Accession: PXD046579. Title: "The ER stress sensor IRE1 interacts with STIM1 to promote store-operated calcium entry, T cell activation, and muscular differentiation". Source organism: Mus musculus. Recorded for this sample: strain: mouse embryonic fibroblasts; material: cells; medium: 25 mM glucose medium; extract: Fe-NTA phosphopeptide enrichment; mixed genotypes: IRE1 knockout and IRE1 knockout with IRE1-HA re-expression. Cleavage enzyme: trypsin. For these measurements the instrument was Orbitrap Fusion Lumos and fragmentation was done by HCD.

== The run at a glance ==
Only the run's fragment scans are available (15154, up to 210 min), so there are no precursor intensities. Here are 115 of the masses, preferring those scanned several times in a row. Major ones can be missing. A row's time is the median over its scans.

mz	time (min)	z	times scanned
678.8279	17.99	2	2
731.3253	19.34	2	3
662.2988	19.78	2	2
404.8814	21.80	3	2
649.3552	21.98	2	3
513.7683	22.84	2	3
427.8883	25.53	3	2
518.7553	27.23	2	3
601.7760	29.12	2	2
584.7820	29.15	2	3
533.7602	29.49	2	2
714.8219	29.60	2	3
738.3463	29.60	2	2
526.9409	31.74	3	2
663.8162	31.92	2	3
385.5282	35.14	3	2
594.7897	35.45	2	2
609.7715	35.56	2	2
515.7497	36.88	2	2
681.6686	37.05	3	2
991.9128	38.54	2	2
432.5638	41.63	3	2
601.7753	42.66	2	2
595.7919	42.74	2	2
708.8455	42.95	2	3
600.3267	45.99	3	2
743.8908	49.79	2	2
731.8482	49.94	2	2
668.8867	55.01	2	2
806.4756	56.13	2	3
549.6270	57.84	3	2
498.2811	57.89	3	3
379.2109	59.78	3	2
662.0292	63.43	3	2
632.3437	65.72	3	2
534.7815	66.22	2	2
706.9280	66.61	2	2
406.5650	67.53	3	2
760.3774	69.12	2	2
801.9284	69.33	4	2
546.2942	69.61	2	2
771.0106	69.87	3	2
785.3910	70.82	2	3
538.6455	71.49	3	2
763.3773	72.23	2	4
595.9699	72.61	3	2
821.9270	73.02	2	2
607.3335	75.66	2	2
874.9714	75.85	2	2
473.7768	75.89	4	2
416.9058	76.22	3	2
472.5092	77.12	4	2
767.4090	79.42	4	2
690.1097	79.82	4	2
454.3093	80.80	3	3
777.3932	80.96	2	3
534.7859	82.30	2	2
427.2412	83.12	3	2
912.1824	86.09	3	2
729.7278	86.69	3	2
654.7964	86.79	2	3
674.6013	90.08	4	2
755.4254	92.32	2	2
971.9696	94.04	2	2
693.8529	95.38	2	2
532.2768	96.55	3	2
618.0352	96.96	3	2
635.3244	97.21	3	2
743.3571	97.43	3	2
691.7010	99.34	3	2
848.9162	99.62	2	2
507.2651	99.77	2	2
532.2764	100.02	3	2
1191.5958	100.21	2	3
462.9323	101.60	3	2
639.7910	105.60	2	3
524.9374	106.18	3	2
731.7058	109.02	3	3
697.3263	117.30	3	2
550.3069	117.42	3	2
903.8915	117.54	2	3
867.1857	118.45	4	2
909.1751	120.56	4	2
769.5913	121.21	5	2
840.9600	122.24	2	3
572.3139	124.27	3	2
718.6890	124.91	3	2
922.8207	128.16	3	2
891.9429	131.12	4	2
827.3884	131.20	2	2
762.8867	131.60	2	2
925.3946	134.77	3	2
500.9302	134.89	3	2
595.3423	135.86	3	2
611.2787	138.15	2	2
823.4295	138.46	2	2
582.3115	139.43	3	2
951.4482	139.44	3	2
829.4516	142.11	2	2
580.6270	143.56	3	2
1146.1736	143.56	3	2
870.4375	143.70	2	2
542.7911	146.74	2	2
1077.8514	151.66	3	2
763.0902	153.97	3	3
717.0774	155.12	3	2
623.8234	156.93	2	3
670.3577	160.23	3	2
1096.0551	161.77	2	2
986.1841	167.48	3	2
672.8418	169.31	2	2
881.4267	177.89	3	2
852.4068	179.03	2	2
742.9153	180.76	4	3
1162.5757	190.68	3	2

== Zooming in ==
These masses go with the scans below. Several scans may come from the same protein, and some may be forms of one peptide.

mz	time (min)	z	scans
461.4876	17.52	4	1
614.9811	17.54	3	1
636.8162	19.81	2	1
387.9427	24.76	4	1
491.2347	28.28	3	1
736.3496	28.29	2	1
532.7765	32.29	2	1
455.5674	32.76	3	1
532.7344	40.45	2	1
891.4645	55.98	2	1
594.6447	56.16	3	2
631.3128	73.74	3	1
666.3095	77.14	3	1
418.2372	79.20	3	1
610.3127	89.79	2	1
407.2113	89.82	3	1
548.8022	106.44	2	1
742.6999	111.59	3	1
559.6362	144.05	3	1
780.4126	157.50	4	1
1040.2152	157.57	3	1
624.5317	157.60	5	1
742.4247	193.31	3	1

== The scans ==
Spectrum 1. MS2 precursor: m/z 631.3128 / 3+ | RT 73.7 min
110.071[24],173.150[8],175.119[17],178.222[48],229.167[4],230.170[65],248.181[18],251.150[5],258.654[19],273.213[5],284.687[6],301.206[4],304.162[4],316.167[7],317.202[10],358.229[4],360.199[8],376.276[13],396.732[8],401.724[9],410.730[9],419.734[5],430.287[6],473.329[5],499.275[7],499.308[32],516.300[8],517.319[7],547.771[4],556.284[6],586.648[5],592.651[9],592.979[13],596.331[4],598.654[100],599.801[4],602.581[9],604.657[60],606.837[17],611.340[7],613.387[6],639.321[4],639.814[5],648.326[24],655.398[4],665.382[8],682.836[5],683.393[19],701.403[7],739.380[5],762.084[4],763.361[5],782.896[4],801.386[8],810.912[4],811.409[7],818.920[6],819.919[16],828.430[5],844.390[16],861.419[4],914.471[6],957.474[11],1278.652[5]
Fragment ions: [(110.071, "imm. H"), (175.119, "y1"), (230.170, "tag ion"), (251.150, "int HL"), (258.654, "y4 2+"), (316.167, "y5 2+"), (317.202, "b1"), (360.199, "y3"), (410.730, "b6-H3PO4 2+"), (430.287, "b2"), (499.275, "y4-NH3"), (499.308, "b3-H3PO4"), (516.300, "y4"), (547.771, "y9-NH3 2+"), (556.284, "y9 2+"), (598.654, "prec-H3PO4 3+"), (599.801, "y10 2+"), (639.321, "y11-H2O 2+"), (639.814, "y11-NH3 2+"), (648.326, "y11 2+"), (682.836, "y12-H3PO4 2+"), (683.393, "b5-H3PO4"), (739.380, "y13-H3PO4 2+"), (763.361, "b5-H2O"), (844.390, "y7-NH3"), (861.419, "y7"), (957.474, "y8-NH3"), (1278.652, "b10-H3PO4")]
Matches:
- [TMT6plex]-SLS[Phospho]PSHLTEDRQGR, secure

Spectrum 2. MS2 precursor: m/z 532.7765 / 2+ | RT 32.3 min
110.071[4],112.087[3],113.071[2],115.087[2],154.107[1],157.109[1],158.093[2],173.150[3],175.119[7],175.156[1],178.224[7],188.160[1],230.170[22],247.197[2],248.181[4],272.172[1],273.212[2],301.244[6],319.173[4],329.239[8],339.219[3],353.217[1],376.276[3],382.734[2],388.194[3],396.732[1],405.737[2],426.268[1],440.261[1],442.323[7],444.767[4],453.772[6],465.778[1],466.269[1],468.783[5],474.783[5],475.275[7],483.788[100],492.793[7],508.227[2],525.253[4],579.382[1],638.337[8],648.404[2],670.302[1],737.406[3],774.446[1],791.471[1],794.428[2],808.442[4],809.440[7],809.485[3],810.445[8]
Fragment ions: [(110.071, "imm. H"), (112.087, "imm. R-NH3"), (157.109, "y1-H2O"), (158.093, "y1-NH3"), (175.119, "y1"), (230.170, "tag ion"), (301.244, "a1"), (319.173, "y3"), (329.239, "b1"), (353.217, "b5-H3PO4 2+"), (388.194, "y4-H3PO4"), (396.732, "b6-H3PO4 2+"), (442.323, "b2"), (483.788, "prec-H3PO4 2+"), (525.253, "y5-H3PO4"), (579.382, "b3"), (638.337, "y6-H3PO4"), (648.404, "b4-H3PO4")]
Matches:
- [TMT6plex]-VLHS[Phospho]GSR, secure

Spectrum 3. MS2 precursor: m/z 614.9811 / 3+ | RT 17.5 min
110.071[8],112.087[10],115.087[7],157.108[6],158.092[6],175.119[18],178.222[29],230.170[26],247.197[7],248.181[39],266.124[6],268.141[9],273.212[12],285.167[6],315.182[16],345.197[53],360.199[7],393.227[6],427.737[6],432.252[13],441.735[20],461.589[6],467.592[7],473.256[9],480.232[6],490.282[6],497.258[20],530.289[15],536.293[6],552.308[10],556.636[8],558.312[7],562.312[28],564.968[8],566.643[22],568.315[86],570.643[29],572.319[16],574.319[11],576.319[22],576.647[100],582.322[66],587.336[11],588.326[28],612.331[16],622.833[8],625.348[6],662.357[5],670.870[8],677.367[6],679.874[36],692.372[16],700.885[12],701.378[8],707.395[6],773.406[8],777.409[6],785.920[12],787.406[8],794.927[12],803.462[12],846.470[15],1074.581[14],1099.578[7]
Fragment ions: [(110.071, "imm. H"), (112.087, "imm. R-NH3"), (157.108, "y1-H2O"), (158.092, "y1-NH3"), (175.119, "y1"), (230.170, "tag ion"), (315.182, "b3 2+"), (345.197, "b1"), (360.199, "y3"), (432.252, "y7 2+"), (441.735, "b6-H3PO4 2+"), (473.256, "b2"), (480.232, "y4-NH3"), (497.258, "y4"), (582.322, "prec-H3PO4 3+"), (612.331, "b3-NH3"), (700.885, "y12-H3PO4 2+"), (785.920, "b12-H3PO4 2+"), (846.470, "y7-NH3")]
Matches:
- [TMT6plex]-DQRPSS[Phospho]PIRHQGR, probable
- [TMT6plex]-DQRPS[Phospho]SPIRHQGR, outside chance

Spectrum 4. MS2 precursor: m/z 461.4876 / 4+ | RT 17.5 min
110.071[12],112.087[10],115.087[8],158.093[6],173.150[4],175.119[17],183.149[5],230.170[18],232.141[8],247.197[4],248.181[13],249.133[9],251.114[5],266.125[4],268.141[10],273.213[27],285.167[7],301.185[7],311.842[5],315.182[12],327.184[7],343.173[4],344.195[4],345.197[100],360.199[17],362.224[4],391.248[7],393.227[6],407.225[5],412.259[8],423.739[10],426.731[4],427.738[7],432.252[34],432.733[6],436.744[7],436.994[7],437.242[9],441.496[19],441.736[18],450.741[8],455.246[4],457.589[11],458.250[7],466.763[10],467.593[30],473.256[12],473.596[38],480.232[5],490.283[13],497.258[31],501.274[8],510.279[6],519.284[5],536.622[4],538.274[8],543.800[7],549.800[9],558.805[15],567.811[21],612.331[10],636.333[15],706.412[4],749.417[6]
Same neutral mass as scan 3, at another charge and at about the same time. The peaks in common include scan 3's b1, b2, b3 2+, y1, y3, y4 and y7 2+.
Fragment ions: [(110.071, "imm. H"), (112.087, "imm. R-NH3"), (158.093, "y1-NH3"), (175.119, "y1"), (230.170, "tag ion"), (232.141, "y2"), (249.133, "y4 2+"), (266.125, "int HQ"), (285.167, "int QR"), (315.182, "b3 2+"), (327.184, "y5 2+"), (343.173, "y3-NH3"), (345.197, "b1"), (360.199, "y3"), (407.225, "b5 2+"), (423.739, "y7-NH3 2+"), (432.252, "y7 2+"), (436.994, "prec-H3PO4 4+"), (437.242, "prec-H3PO4 4+ 13C"), (441.736, "b6-H3PO4 2+"), (455.246, "b2-H2O"), (466.763, "y8-H3PO4 2+"), (473.256, "b2"), (480.232, "y4-NH3"), (497.258, "y4"), (510.279, "y9-H3PO4 2+"), (558.805, "y10-H3PO4 2+"), (612.331, "b3-NH3"), (636.333, "y5-NH3"), (749.417, "y6-NH3")]
Matches:
- [TMT6plex]-DQRPSS[Phospho]PIRHQGR, secure

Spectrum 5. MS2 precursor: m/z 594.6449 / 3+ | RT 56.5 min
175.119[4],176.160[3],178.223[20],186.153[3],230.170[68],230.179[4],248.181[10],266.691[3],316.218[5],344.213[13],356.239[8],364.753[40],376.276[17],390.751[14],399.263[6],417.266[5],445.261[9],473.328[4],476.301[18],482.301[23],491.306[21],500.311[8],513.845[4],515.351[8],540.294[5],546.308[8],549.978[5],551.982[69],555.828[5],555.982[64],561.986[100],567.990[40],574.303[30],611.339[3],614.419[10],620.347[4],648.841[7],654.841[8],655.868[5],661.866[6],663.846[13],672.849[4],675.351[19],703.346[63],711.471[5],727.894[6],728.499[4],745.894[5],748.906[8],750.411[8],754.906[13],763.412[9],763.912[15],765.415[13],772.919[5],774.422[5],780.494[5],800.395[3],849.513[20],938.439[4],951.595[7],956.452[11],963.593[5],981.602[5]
Fragment ions: [(230.170, "tag ion"), (266.691, "y2 2+"), (316.218, "a1"), (344.213, "b1"), (356.239, "y4-NH3 2+"), (364.753, "y4 2+"), (376.276, "y1"), (399.263, "y5-H3PO4 2+"), (417.266, "a2"), (445.261, "b2"), (491.306, "y7-H3PO4 2+"), (515.351, "y2-NH3"), (540.294, "y7 2+"), (546.308, "a3"), (555.828, "y8-H3PO4 2+"), (561.986, "prec-H3PO4 3+"), (574.303, "b3"), (614.419, "y3-NH3"), (620.347, "y9-H3PO4 2+"), (654.841, "b10-H3PO4 2+"), (675.351, "a4"), (703.346, "b4"), (711.471, "y4-NH3"), (728.499, "y4"), (800.395, "b5"), (956.452, "b7-H3PO4"), (981.602, "y7-H3PO4")]
Matches:
- [TMT6plex]-NTEEPSS[Phospho]PVRK[TMT6plex], probable

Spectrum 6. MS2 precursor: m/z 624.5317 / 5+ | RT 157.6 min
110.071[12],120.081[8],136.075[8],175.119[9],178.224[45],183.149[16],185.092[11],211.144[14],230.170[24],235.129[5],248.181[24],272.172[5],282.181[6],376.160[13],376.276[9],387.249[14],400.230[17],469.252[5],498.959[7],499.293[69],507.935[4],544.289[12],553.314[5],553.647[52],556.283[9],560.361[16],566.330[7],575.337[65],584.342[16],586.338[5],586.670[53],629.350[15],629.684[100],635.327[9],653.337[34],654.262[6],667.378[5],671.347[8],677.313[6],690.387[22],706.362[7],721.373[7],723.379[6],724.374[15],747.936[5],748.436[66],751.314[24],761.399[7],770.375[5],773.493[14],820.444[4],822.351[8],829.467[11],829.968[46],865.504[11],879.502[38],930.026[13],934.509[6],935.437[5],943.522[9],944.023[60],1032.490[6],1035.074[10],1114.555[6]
Fragment ions: [(136.075, "imm. Y"), (175.119, "y1"), (183.149, "int PL-CO"), (185.092, "int PS"), (211.144, "int PL"), (230.170, "tag ion"), (235.129, "y4-H3PO4 2+"), (282.181, "int PLA"), (376.160, "y6 2+"), (387.249, "b3 2+"), (400.230, "y3"), (469.252, "y4-H3PO4"), (499.293, "b10 3+"), (553.647, "b11 3+"), (556.283, "y5-H3PO4"), (586.670, "b12 3+"), (629.684, "b13 3+"), (653.337, "y6-H3PO4"), (654.262, "y5"), (667.378, "b14 3+"), (724.374, "y7-H3PO4"), (748.436, "b10 2+"), (751.314, "y6"), (773.493, "b3"), (822.351, "y7"), (829.968, "b11 2+"), (879.502, "b12 2+"), (934.509, "y9-H3PO4"), (935.437, "y8"), (944.023, "b13 2+"), (1032.490, "y9"), (1035.074, "b15-H2O 2+")]
Matches:
- [TMT6plex]-K[TMT6plex]ADGPRPSLDYVELSPLAPSS[Phospho]PQR, probable

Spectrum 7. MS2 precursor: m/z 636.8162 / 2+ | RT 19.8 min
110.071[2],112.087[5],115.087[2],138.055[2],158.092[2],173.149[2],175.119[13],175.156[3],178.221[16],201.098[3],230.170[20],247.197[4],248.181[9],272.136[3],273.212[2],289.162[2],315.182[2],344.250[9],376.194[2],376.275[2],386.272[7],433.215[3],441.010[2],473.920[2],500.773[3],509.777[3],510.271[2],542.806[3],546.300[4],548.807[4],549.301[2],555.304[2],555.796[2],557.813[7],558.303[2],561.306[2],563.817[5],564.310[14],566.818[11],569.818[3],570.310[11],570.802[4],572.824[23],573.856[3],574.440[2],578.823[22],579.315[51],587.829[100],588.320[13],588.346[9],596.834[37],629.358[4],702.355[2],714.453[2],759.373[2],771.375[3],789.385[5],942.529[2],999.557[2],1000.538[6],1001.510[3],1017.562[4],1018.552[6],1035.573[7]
Fragment ions: [(112.087, "imm. R-NH3"), (158.092, "y1-NH3"), (175.119, "y1"), (230.170, "tag ion"), (272.136, "y2-NH3"), (289.162, "y2"), (315.182, "b4-H3PO4 2+"), (376.194, "y3"), (386.272, "b1"), (433.215, "y4"), (500.773, "b8-H3PO4 2+"), (546.300, "y5"), (587.829, "prec-H3PO4 2+"), (629.358, "b4-H3PO4"), (702.355, "y7-H3PO4"), (789.385, "y8-H3PO4"), (1000.538, "b8-H3PO4")]
Matches:
- [TMT6plex]-RSSS[Phospho]LGSNR, uncertain
- [TMT6plex]-RSS[Phospho]SLGSNR, outside chance
- [TMT6plex]-RS[Phospho]SSLGSNR, outside chance

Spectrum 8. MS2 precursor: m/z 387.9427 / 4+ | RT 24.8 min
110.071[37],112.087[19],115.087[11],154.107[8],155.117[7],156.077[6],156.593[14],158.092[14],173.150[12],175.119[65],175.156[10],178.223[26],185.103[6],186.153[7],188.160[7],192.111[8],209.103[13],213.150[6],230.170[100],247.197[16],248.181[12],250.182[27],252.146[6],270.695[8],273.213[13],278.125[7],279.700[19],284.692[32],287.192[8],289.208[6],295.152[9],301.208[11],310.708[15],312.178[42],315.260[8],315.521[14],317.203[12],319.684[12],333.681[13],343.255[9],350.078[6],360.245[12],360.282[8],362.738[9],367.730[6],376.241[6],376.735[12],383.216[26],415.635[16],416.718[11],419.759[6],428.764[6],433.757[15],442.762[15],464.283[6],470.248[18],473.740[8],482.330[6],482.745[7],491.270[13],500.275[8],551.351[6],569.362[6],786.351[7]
Fragment ions: [(110.071, "imm. H"), (112.087, "imm. R-NH3"), (156.593, "y2 2+"), (158.092, "y1-NH3"), (175.119, "y1"), (192.111, "y3 2+"), (209.103, "int AH"), (230.170, "tag ion"), (250.182, "b2 2+"), (284.692, "b3-H3PO4 2+"), (295.152, "y2-NH3"), (312.178, "y2"), (315.260, "a1"), (333.681, "b3 2+"), (343.255, "b1"), (376.735, "b5-H3PO4 2+"), (383.216, "y3"), (416.718, "b5-H2O 2+"), (433.757, "b6-H3PO4 2+"), (470.248, "y4"), (473.740, "b6-H2O 2+"), (482.330, "b2-NH3"), (482.745, "b6 2+"), (491.270, "b7-H3PO4 2+"), (786.351, "y7")]
Matches:
- [TMT6plex]-LRS[Phospho]PSNDSAHR, secure

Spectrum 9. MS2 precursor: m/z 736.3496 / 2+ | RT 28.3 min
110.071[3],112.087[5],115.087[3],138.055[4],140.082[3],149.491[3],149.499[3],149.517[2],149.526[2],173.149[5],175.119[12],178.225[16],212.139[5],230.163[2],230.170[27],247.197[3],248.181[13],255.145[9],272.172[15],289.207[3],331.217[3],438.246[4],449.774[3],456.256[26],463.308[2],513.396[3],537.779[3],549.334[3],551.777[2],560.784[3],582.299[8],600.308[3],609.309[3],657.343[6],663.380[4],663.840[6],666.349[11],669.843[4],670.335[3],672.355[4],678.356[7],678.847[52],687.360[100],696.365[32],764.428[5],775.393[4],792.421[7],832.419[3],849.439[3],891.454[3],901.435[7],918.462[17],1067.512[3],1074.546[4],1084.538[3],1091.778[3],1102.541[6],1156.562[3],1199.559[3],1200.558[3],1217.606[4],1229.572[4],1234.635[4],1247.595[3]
Fragment ions: [(112.087, "imm. R-NH3"), (175.119, "y1"), (230.170, "tag ion"), (255.145, "y2-NH3"), (272.172, "y2"), (438.246, "y4-H2O"), (456.256, "y4"), (549.334, "b2"), (551.777, "b8-H3PO4 2+"), (582.299, "y6-H3PO4"), (600.308, "b9-H3PO4 2+"), (663.380, "b3"), (687.360, "prec-H3PO4 2+"), (764.428, "a4"), (775.393, "b4-NH3"), (792.421, "b4"), (832.419, "b5-NH3"), (849.439, "b5"), (918.462, "b6-H3PO4"), (1102.541, "b8-H3PO4")]
Matches:
- [TMT6plex]-YRNEGS[Phospho]PSPR, probable

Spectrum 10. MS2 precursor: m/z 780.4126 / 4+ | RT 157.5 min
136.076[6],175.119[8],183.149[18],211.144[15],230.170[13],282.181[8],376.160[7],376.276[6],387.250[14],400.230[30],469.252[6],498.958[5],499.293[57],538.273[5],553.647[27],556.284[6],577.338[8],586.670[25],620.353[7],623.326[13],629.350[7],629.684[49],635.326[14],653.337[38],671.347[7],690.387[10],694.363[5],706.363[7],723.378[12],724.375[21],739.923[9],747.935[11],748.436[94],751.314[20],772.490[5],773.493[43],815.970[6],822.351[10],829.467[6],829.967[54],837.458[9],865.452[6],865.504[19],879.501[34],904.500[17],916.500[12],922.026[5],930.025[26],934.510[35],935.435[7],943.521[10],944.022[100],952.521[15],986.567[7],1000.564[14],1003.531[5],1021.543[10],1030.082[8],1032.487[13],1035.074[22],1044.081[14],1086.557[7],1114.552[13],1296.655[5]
Same neutral mass as scan 6, at another charge and at about the same time. Shared peaks include that scan's b13 3+, y1, y3, y6, y6 2+, y7, y8 and y9.
Fragment ions: [(136.076, "imm. Y"), (175.119, "y1"), (183.149, "int PL-CO"), (211.144, "int PL"), (230.170, "tag ion"), (282.181, "int PLA"), (376.160, "y6 2+"), (387.250, "b3 2+"), (400.230, "y3"), (469.252, "y4-H3PO4"), (499.293, "b10 3+"), (553.647, "b11 3+"), (556.284, "y5-H3PO4"), (586.670, "b12 3+"), (629.684, "b13 3+"), (653.337, "y6-H3PO4"), (724.375, "y7-H3PO4"), (739.923, "b10-NH3 2+"), (748.436, "b10 2+"), (751.314, "y6"), (773.493, "b3"), (822.351, "y7"), (829.967, "b11 2+"), (837.458, "y8-H3PO4"), (879.501, "b12 2+"), (934.510, "y9-H3PO4"), (935.435, "y8"), (944.022, "b13 2+"), (1000.564, "b14 2+"), (1021.543, "y10-H3PO4"), (1032.487, "y9"), (1035.074, "b15-H2O 2+"), (1044.081, "b15 2+")]
Matches:
- [TMT6plex]-K[TMT6plex]ADGPRPSLDYVELSPLAPSS[Phospho]PQR, probable

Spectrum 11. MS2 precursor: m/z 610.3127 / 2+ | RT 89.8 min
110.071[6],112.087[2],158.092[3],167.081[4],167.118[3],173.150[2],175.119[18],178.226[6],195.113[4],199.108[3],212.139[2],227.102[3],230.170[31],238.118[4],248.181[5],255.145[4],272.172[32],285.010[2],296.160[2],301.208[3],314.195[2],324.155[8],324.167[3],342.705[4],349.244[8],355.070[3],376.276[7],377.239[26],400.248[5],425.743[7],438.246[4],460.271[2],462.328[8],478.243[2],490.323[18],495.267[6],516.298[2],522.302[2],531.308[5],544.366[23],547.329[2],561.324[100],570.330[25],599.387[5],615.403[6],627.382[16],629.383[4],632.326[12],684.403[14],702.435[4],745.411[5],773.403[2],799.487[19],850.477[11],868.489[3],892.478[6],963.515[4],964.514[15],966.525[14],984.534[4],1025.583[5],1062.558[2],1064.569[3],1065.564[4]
Fragment ions: [(110.071, "imm. H"), (112.087, "imm. R-NH3"), (158.092, "y1-NH3"), (175.119, "y1"), (230.170, "tag ion"), (255.145, "y2-NH3"), (272.172, "y2"), (342.705, "b4 2+"), (349.244, "a1"), (377.239, "b1"), (425.743, "b6-H3PO4 2+"), (438.246, "y4-H3PO4"), (462.328, "a2"), (490.323, "b2"), (495.267, "y5-H3PO4"), (561.324, "prec-H3PO4 2+"), (599.387, "a3"), (627.382, "b3"), (632.326, "y6-H3PO4"), (684.403, "b4"), (745.411, "y7-H3PO4"), (850.477, "b6-H3PO4")]
Matches:
- [TMT6plex]-FIHGPS[Phospho]PR, secure

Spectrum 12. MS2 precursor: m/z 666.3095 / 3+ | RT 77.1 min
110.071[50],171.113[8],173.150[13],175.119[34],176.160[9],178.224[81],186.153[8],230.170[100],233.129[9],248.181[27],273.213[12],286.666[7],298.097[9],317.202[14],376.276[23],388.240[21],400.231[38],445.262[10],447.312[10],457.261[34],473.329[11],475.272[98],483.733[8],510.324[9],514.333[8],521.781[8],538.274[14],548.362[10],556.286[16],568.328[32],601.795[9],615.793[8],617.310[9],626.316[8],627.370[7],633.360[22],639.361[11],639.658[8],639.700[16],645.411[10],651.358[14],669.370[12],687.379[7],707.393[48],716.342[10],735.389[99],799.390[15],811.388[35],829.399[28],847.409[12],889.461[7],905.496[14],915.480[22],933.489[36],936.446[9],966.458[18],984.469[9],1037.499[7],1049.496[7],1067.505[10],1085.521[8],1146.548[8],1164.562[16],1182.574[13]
Fragment ions: [(110.071, "imm. H"), (175.119, "y1"), (230.170, "tag ion"), (298.097, "int HC[Carbamidomethyl]"), (317.202, "b1"), (388.240, "b2"), (400.231, "y3"), (457.261, "b3-H2O"), (475.272, "b3"), (483.733, "y8-H3PO4 2+"), (556.286, "y5-H3PO4"), (615.793, "b9 2+"), (669.370, "y6-H3PO4"), (707.393, "a5"), (735.389, "b5"), (829.399, "y7-H3PO4"), (905.496, "a7"), (915.480, "b7-H2O"), (933.489, "b7"), (966.458, "y8-H3PO4"), (1067.505, "y9-H3PO4"), (1164.562, "y10-H3PO4")]
Matches:
- [TMT6plex]-SASPYPTHC[Carbamidomethyl]LSS[Phospho]PQR, probable
- [TMT6plex]-SASPYPTHC[Carbamidomethyl]LS[Phospho]SPQR, outside chance

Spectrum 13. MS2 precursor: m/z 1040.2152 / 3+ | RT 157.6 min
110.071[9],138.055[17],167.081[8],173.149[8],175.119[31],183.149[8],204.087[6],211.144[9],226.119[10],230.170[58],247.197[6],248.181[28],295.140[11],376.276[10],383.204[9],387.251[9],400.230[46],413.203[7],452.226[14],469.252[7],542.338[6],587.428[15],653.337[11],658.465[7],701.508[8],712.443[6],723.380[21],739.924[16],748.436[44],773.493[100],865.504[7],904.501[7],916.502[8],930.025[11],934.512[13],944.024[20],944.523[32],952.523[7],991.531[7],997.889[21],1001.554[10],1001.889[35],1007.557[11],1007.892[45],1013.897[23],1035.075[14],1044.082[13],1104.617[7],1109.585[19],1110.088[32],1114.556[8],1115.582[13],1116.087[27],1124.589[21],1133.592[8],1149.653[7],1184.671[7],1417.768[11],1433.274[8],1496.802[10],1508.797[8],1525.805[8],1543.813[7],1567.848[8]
Same neutral mass as scan 6, in a different charge state and at about the same time. Recurring here: scan 6's b3, b3 2+, b10 2+, b13 2+, y1 and y3.
Fragment ions: [(175.119, "y1"), (230.170, "tag ion"), (383.204, "y3-NH3"), (387.251, "b3 2+"), (400.230, "y3"), (413.203, "int PSLD"), (469.252, "y4-H3PO4"), (542.338, "b6 2+"), (587.428, "b1"), (653.337, "y6-H3PO4"), (658.465, "b2"), (739.924, "b10-NH3 2+"), (748.436, "b10 2+"), (773.493, "b3"), (934.512, "y9-H3PO4"), (944.024, "b13 2+"), (944.523, "b13 2+ 13C"), (1007.557, "prec-H3PO4 3+"), (1035.075, "b15-H2O 2+"), (1044.082, "b15 2+"), (1124.589, "y21-H3PO4 2+"), (1184.671, "b18 2+"), (1525.805, "y14-H3PO4")]
Matches:
- [TMT6plex]-K[TMT6plex]ADGPRPSLDYVELSPLAPSS[Phospho]PQR, probable

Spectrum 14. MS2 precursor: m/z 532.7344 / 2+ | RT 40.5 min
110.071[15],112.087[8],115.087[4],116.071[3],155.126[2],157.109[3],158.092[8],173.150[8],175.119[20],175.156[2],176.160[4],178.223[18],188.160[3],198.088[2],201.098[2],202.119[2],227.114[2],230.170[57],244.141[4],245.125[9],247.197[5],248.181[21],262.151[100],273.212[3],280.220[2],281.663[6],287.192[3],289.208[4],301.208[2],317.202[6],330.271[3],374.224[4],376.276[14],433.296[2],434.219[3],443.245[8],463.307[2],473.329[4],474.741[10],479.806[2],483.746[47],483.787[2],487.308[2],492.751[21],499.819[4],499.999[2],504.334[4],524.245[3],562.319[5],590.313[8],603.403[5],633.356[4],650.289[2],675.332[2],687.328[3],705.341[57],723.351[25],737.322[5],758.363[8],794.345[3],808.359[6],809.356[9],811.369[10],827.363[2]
Fragment ions: [(112.087, "imm. R-NH3"), (157.109, "y1-H2O"), (158.092, "y1-NH3"), (175.119, "y1"), (230.170, "tag ion"), (244.141, "y2-H2O"), (245.125, "y2-NH3"), (262.151, "y2"), (289.208, "a1"), (317.202, "b1"), (374.224, "b2"), (443.245, "b3-H3PO4"), (483.746, "prec-H3PO4 2+"), (524.245, "y4"), (590.313, "b4-H3PO4"), (650.289, "y6-H3PO4"), (705.341, "b5-H3PO4")]
Matches:
- [TMT6plex]-SGS[Phospho]FDSR, probable

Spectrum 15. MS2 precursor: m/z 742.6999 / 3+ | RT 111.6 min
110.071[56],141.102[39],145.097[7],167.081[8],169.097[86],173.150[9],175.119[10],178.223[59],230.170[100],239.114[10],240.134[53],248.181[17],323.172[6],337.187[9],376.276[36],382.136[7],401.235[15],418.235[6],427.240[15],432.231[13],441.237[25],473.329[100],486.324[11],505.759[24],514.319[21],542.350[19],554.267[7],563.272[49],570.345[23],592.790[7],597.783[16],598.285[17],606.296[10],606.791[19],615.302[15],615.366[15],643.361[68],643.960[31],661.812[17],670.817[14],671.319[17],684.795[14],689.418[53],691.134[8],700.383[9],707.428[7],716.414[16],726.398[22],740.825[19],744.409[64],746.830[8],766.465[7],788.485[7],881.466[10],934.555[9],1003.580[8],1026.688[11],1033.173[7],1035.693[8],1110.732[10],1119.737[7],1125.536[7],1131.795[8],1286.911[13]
Fragment ions: [(110.071, "imm. H"), (230.170, "tag ion"), (239.114, "int TH"), (376.276, "y1"), (382.136, "int HED"), (401.235, "b2"), (432.231, "b6-H2O 2+"), (441.237, "b6 2+"), (473.329, "y2"), (486.324, "a3"), (505.759, "b7 2+"), (514.319, "b3"), (542.350, "y3-H3PO4"), (554.267, "b8-H2O 2+"), (563.272, "b8 2+"), (597.783, "b9-H2O 2+"), (598.285, "b9-H2O 2+ 13C"), (606.791, "b9 2+"), (615.366, "a4"), (643.361, "b4"), (661.812, "b10-H2O 2+"), (670.817, "b10 2+"), (671.319, "b10 2+ 13C"), (689.418, "y4-H3PO4"), (716.414, "a5"), (726.398, "b5-H2O"), (744.409, "b5"), (788.485, "y5-H3PO4"), (881.466, "b6"), (1003.580, "y7-H3PO4"), (1125.536, "b8")]
Matches:
- [TMT6plex]-GNLETHEDSQVFS[Phospho]PK[TMT6plex], secure

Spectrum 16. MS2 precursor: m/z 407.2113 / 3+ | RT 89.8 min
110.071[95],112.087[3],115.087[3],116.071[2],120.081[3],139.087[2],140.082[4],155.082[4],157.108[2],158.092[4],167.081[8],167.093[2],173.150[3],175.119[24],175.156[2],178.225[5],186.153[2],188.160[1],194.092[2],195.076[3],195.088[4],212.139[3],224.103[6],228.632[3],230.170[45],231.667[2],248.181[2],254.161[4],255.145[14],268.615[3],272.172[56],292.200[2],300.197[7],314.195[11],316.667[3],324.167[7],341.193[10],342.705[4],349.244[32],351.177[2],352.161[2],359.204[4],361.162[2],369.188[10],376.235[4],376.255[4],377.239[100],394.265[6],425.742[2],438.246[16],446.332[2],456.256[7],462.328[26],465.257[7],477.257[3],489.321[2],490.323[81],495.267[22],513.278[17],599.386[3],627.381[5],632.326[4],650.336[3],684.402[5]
The same neutral mass as scan 11, in a different charge state and at about the same time. Shared peaks include that scan's b1, b2, b3, b4, b4 2+, y1 and y2.
Fragment ions: [(110.071, "imm. H"), (112.087, "imm. R-NH3"), (120.081, "imm. F"), (155.082, "int GP"), (157.108, "y1-H2O"), (158.092, "y1-NH3"), (167.093, "int HG-CO"), (175.119, "y1"), (195.088, "int HG"), (230.170, "tag ion"), (254.161, "y2-H2O"), (255.145, "y2-NH3"), (268.615, "y4 2+"), (272.172, "y2"), (314.195, "b3 2+"), (316.667, "y6-H3PO4 2+"), (341.193, "y3-H3PO4"), (342.705, "b4 2+"), (349.244, "a1"), (377.239, "b1"), (425.742, "b6-H3PO4 2+"), (438.246, "y4-H3PO4"), (462.328, "a2"), (490.323, "b2"), (495.267, "y5-H3PO4"), (599.386, "a3"), (627.381, "b3"), (632.326, "y6-H3PO4"), (684.402, "b4")]
Matches:
- [TMT6plex]-FIHGPS[Phospho]PR, secure

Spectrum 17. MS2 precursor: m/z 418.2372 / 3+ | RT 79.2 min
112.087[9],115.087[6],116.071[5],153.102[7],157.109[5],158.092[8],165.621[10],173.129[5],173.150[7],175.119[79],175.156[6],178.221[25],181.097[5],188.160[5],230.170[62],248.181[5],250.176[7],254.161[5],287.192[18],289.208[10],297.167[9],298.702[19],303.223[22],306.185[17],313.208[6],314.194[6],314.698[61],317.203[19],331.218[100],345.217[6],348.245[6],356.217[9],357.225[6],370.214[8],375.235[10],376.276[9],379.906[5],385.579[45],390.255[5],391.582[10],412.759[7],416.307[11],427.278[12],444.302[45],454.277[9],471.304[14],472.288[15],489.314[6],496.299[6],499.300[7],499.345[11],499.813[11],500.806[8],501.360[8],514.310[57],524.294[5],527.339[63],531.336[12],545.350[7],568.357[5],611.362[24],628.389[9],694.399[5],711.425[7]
Fragment ions: [(112.087, "imm. R-NH3"), (157.109, "y1-H2O"), (158.092, "y1-NH3"), (175.119, "y1"), (230.170, "tag ion"), (303.223, "a1"), (306.185, "y5-NH3 2+"), (313.208, "y2-H2O"), (314.194, "y2-NH3"), (314.698, "y5 2+"), (331.218, "b1"), (356.217, "y6-H3PO4 2+"), (357.225, "int SLR"), (385.579, "prec-H3PO4 3+"), (412.759, "y7-H3PO4 2+"), (416.307, "a2"), (427.278, "y3-NH3"), (444.302, "b2"), (454.277, "int PSLR"), (514.310, "y4-NH3"), (527.339, "b3-H3PO4"), (531.336, "y4"), (611.362, "y5-NH3"), (628.389, "y5"), (711.425, "b5-H3PO4")]
Matches:
- [TMT6plex]-TLT[Phospho]PSLRR, probable
- [TMT6plex]-T[Phospho]LTPSLRR, outside chance

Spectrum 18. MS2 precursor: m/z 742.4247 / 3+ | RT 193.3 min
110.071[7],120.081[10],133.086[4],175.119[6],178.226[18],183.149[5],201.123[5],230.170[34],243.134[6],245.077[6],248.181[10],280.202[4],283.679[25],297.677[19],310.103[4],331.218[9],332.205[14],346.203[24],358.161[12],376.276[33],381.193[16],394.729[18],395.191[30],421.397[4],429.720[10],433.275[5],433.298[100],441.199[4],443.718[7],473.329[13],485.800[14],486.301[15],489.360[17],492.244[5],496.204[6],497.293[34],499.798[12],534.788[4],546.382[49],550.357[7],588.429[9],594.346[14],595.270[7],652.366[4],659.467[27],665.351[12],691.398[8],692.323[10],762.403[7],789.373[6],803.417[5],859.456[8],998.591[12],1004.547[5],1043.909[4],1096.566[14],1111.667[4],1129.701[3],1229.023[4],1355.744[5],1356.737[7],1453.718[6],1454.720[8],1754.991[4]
Fragment ions: [(230.170, "tag ion"), (243.134, "int LE"), (245.077, "int ED"), (331.218, "b1"), (358.161, "int LED"), (376.276, "y1"), (433.298, "y2"), (497.293, "b3-H3PO4"), (546.382, "y3"), (594.346, "b4-H3PO4"), (595.270, "b3"), (659.467, "y4"), (665.351, "int PPILED"), (691.398, "b5-H3PO4"), (692.323, "b4"), (789.373, "b5"), (998.591, "b8-H3PO4"), (1096.566, "b8"), (1111.667, "b9-H3PO4"), (1129.701, "y8"), (1355.744, "b11-H3PO4"), (1356.737, "b11-H3PO4 13C"), (1453.718, "b11"), (1454.720, "b11 13C")]
Matches:
- [TMT6plex]-TPS[Phospho]PPPPILEDIILGK[TMT6plex], secure

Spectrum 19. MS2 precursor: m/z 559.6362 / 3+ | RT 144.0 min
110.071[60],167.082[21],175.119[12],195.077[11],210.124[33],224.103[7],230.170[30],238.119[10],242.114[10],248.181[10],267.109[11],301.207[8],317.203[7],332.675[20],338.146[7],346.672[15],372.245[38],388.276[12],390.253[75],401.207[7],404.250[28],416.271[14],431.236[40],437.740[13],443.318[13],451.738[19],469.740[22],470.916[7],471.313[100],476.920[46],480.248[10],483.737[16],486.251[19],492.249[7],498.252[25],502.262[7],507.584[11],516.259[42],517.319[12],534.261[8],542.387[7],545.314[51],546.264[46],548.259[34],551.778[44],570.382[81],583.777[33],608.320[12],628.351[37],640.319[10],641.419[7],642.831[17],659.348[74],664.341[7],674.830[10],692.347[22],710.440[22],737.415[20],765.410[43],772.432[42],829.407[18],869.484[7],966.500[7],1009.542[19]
Fragment ions: [(175.119, "y1"), (230.170, "tag ion"), (301.207, "b1"), (372.245, "b2"), (431.236, "y3"), (443.318, "a3"), (471.313, "b3"), (542.387, "a4"), (546.264, "y4"), (570.382, "b4"), (641.419, "b5"), (659.348, "y5"), (710.440, "b6-H3PO4"), (772.432, "y6"), (869.484, "y7"), (1009.542, "y9-H3PO4")]
Matches:
- [TMT6plex]-AAVVAS[Phospho]PLLDQQR, secure

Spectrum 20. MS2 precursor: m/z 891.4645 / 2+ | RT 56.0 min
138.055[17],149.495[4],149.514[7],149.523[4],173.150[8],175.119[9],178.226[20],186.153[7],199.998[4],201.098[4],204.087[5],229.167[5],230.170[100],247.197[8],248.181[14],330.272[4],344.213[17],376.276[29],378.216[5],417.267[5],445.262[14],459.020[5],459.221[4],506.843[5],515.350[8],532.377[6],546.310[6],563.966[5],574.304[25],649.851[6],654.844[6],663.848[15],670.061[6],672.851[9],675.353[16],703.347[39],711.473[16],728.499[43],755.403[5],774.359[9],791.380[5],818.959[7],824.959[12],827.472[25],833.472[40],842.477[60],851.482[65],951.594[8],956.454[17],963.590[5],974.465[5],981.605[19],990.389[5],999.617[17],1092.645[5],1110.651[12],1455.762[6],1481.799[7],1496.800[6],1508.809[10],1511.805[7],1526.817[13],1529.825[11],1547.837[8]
Same neutral mass as scan 5, in a different charge state. Shared peaks include that scan's b1, b2, b3, b4, y1 and y4.
Fragment ions: [(230.170, "tag ion"), (344.213, "b1"), (376.276, "y1"), (417.267, "a2"), (445.262, "b2"), (515.350, "y2-NH3"), (532.377, "y2"), (546.310, "a3"), (574.304, "b3"), (654.844, "b10-H3PO4 2+"), (675.353, "a4"), (703.347, "b4"), (711.473, "y4-NH3"), (728.499, "y4"), (842.477, "prec-H3PO4 2+"), (956.454, "b7-H3PO4"), (981.605, "y7-H3PO4"), (1110.651, "y8-H3PO4")]
Matches:
- [TMT6plex]-NTEEPSS[Phospho]PVRK[TMT6plex], probable
- [TMT6plex]-NTEEPS[Phospho]SPVRK[TMT6plex], outside chance

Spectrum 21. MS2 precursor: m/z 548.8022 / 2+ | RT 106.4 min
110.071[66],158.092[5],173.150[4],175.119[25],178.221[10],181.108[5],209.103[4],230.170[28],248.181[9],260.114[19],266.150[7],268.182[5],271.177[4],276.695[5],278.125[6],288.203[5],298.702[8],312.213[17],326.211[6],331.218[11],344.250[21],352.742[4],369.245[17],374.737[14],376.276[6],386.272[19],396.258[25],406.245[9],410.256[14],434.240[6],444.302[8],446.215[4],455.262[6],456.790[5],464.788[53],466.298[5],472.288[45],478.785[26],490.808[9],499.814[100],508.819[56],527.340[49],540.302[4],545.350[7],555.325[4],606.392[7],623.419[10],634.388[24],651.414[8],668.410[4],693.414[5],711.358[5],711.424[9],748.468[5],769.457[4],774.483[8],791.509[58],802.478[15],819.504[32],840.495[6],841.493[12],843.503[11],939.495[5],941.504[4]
Compared with scan 17, this peptide measures about 156.10 Da lighter. Shared peaks include that scan's b1, b2 and y1. Moved by the same mass: that scan's y5 to 472.288 (y4 here).
Fragment ions: [(158.092, "y1-NH3"), (175.119, "y1"), (230.170, "tag ion"), (271.177, "y2-NH3"), (288.203, "y2"), (331.218, "b1"), (444.302, "b2"), (455.262, "y4-NH3"), (472.288, "y4"), (499.814, "prec-H3PO4 2+"), (527.340, "b3-H3PO4"), (555.325, "y5-H3PO4"), (668.410, "y6-H3PO4"), (711.424, "b5-H3PO4")]
Matches:
- [TMT6plex]-TLT[Phospho]PSLR, secure

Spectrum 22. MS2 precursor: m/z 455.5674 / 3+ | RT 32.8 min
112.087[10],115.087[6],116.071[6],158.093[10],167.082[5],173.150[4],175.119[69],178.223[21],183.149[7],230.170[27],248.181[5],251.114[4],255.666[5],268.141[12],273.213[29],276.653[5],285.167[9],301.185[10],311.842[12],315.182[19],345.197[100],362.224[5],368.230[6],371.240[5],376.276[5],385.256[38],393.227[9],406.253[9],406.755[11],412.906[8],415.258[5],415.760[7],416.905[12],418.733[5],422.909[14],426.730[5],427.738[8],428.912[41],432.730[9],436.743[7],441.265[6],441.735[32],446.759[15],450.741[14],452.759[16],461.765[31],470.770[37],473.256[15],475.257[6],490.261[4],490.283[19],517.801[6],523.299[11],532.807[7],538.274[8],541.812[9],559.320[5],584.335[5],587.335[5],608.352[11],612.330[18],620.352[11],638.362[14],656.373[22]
Compared with scan 4, the neutral mass is about 478.24 Da lighter. Shared peaks include scan 4's b1, b2, b3 2+ and y1.
Fragment ions: [(112.087, "imm. R-NH3"), (158.093, "y1-NH3"), (175.119, "y1"), (230.170, "tag ion"), (285.167, "int QR"), (315.182, "b3 2+"), (345.197, "b1"), (368.230, "y3-NH3"), (385.256, "y3"), (422.909, "prec-H3PO4 3+"), (441.735, "b6-H3PO4 2+"), (461.765, "y8-H3PO4 2+"), (473.256, "b2"), (490.261, "b7-H3PO4 2+"), (612.330, "b3-NH3"), (638.362, "y6-H3PO4")]
Matches:
- [TMT6plex]-DQRPSS[Phospho]PIR, probable
- [TMT6plex]-DQRPS[Phospho]SPIR, outside chance

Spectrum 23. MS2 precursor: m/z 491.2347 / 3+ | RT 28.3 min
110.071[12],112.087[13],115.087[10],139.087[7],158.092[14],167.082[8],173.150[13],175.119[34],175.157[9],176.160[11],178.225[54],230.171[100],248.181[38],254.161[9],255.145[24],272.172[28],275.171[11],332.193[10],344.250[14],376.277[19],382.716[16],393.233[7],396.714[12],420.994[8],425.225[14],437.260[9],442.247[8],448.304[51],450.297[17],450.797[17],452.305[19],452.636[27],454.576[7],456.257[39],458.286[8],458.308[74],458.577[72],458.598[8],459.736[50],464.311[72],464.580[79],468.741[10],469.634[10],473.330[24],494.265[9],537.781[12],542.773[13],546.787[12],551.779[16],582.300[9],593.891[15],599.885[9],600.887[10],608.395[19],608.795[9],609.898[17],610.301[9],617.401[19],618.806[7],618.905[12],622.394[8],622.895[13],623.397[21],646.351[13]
The same neutral mass as scan 9, in a different charge state and at about the same time. The peaks in common include that scan's y1, y2 and y4.
Fragment ions: [(112.087, "imm. R-NH3"), (158.092, "y1-NH3"), (175.119, "y1"), (230.171, "tag ion"), (254.161, "y2-H2O"), (255.145, "y2-NH3"), (272.172, "y2"), (275.171, "b2 2+"), (332.193, "b3 2+"), (393.233, "b1"), (396.714, "b4 2+"), (425.225, "b5 2+"), (456.257, "y4"), (458.577, "prec-H3PO4 3+"), (459.736, "b6-H3PO4 2+"), (551.779, "b8-H3PO4 2+"), (582.300, "y6-H3PO4"), (646.351, "b3-NH3")]
Matches:
- [TMT6plex]-YRNEGS[Phospho]PSPR, secure

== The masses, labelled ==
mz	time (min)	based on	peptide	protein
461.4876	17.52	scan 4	[TMT6plex]-DQRPSS[Phospho]PIRHQGR	Zc3h13
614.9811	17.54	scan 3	[TMT6plex]-DQRPSS[Phospho]PIRHQGR (site uncertain)	Zc3h13
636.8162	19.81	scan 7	[TMT6plex]-RSSS[Phospho]LGSNR (site uncertain)	Zc3h13
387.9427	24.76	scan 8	[TMT6plex]-LRS[Phospho]PSNDSAHR	Zc3h13
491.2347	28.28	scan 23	[TMT6plex]-YRNEGS[Phospho]PSPR	Zc3h13
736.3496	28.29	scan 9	[TMT6plex]-YRNEGS[Phospho]PSPR	Zc3h13
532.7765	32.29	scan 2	[TMT6plex]-VLHS[Phospho]GSR	Zc3h13
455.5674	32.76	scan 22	[TMT6plex]-DQRPSS[Phospho]PIR (site uncertain)	Zc3h13
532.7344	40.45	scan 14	[TMT6plex]-SGS[Phospho]FDSR	Zc3h13
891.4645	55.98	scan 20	[TMT6plex]-NTEEPSS[Phospho]PVRK[TMT6plex] (site uncertain)	Zc3h13
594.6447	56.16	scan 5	[TMT6plex]-NTEEPSS[Phospho]PVRK[TMT6plex]	Zc3h13
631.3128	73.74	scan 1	[TMT6plex]-SLS[Phospho]PSHLTEDRQGR	Zc3h13
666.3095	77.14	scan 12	[TMT6plex]-SASPYPTHC[Carbamidomethyl]LSS[Phospho]PQR (site uncertain)	Zc3h13
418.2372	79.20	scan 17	[TMT6plex]-TLT[Phospho]PSLRR (site uncertain)	Zc3h13
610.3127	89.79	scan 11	[TMT6plex]-FIHGPS[Phospho]PR	Zc3h13
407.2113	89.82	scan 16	[TMT6plex]-FIHGPS[Phospho]PR	Zc3h13
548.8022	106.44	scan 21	[TMT6plex]-TLT[Phospho]PSLR	Zc3h13
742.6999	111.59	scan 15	[TMT6plex]-GNLETHEDSQVFS[Phospho]PK[TMT6plex]	Zc3h13
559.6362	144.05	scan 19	[TMT6plex]-AAVVAS[Phospho]PLLDQQR	Zc3h13
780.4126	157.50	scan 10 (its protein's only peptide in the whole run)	[TMT6plex]-K[TMT6plex]ADGPRPSLDYVELSPLAPSS[Phospho]PQR	Triobp (rests on one peptide)
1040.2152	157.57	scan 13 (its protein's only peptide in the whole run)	[TMT6plex]-K[TMT6plex]ADGPRPSLDYVELSPLAPSS[Phospho]PQR	Triobp (rests on one peptide)
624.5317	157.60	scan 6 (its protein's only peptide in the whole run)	[TMT6plex]-K[TMT6plex]ADGPRPSLDYVELSPLAPSS[Phospho]PQR	Triobp (rests on one peptide)
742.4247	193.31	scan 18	[TMT6plex]-TPS[Phospho]PPPPILEDIILGK[TMT6plex]	Zc3h13

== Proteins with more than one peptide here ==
- Scans 1, 2, 3, 4, 5, 7, 8, 9, 11, 12, 14, 15, 16, 17, 18, 19, 20, 21, 22 and 23: 16 peptides of Zinc finger CCCH domain-containing protein 13 (Zc3h13, E9Q784). These scans cover residues 59-66, 104-114, 237-249, 263-278, 361-383, 699-711, 902-911, 951-964, 1057-1071, 1253-1261, 1271-1281, 1292-1298 and 1355-1361 of its 1729 residues.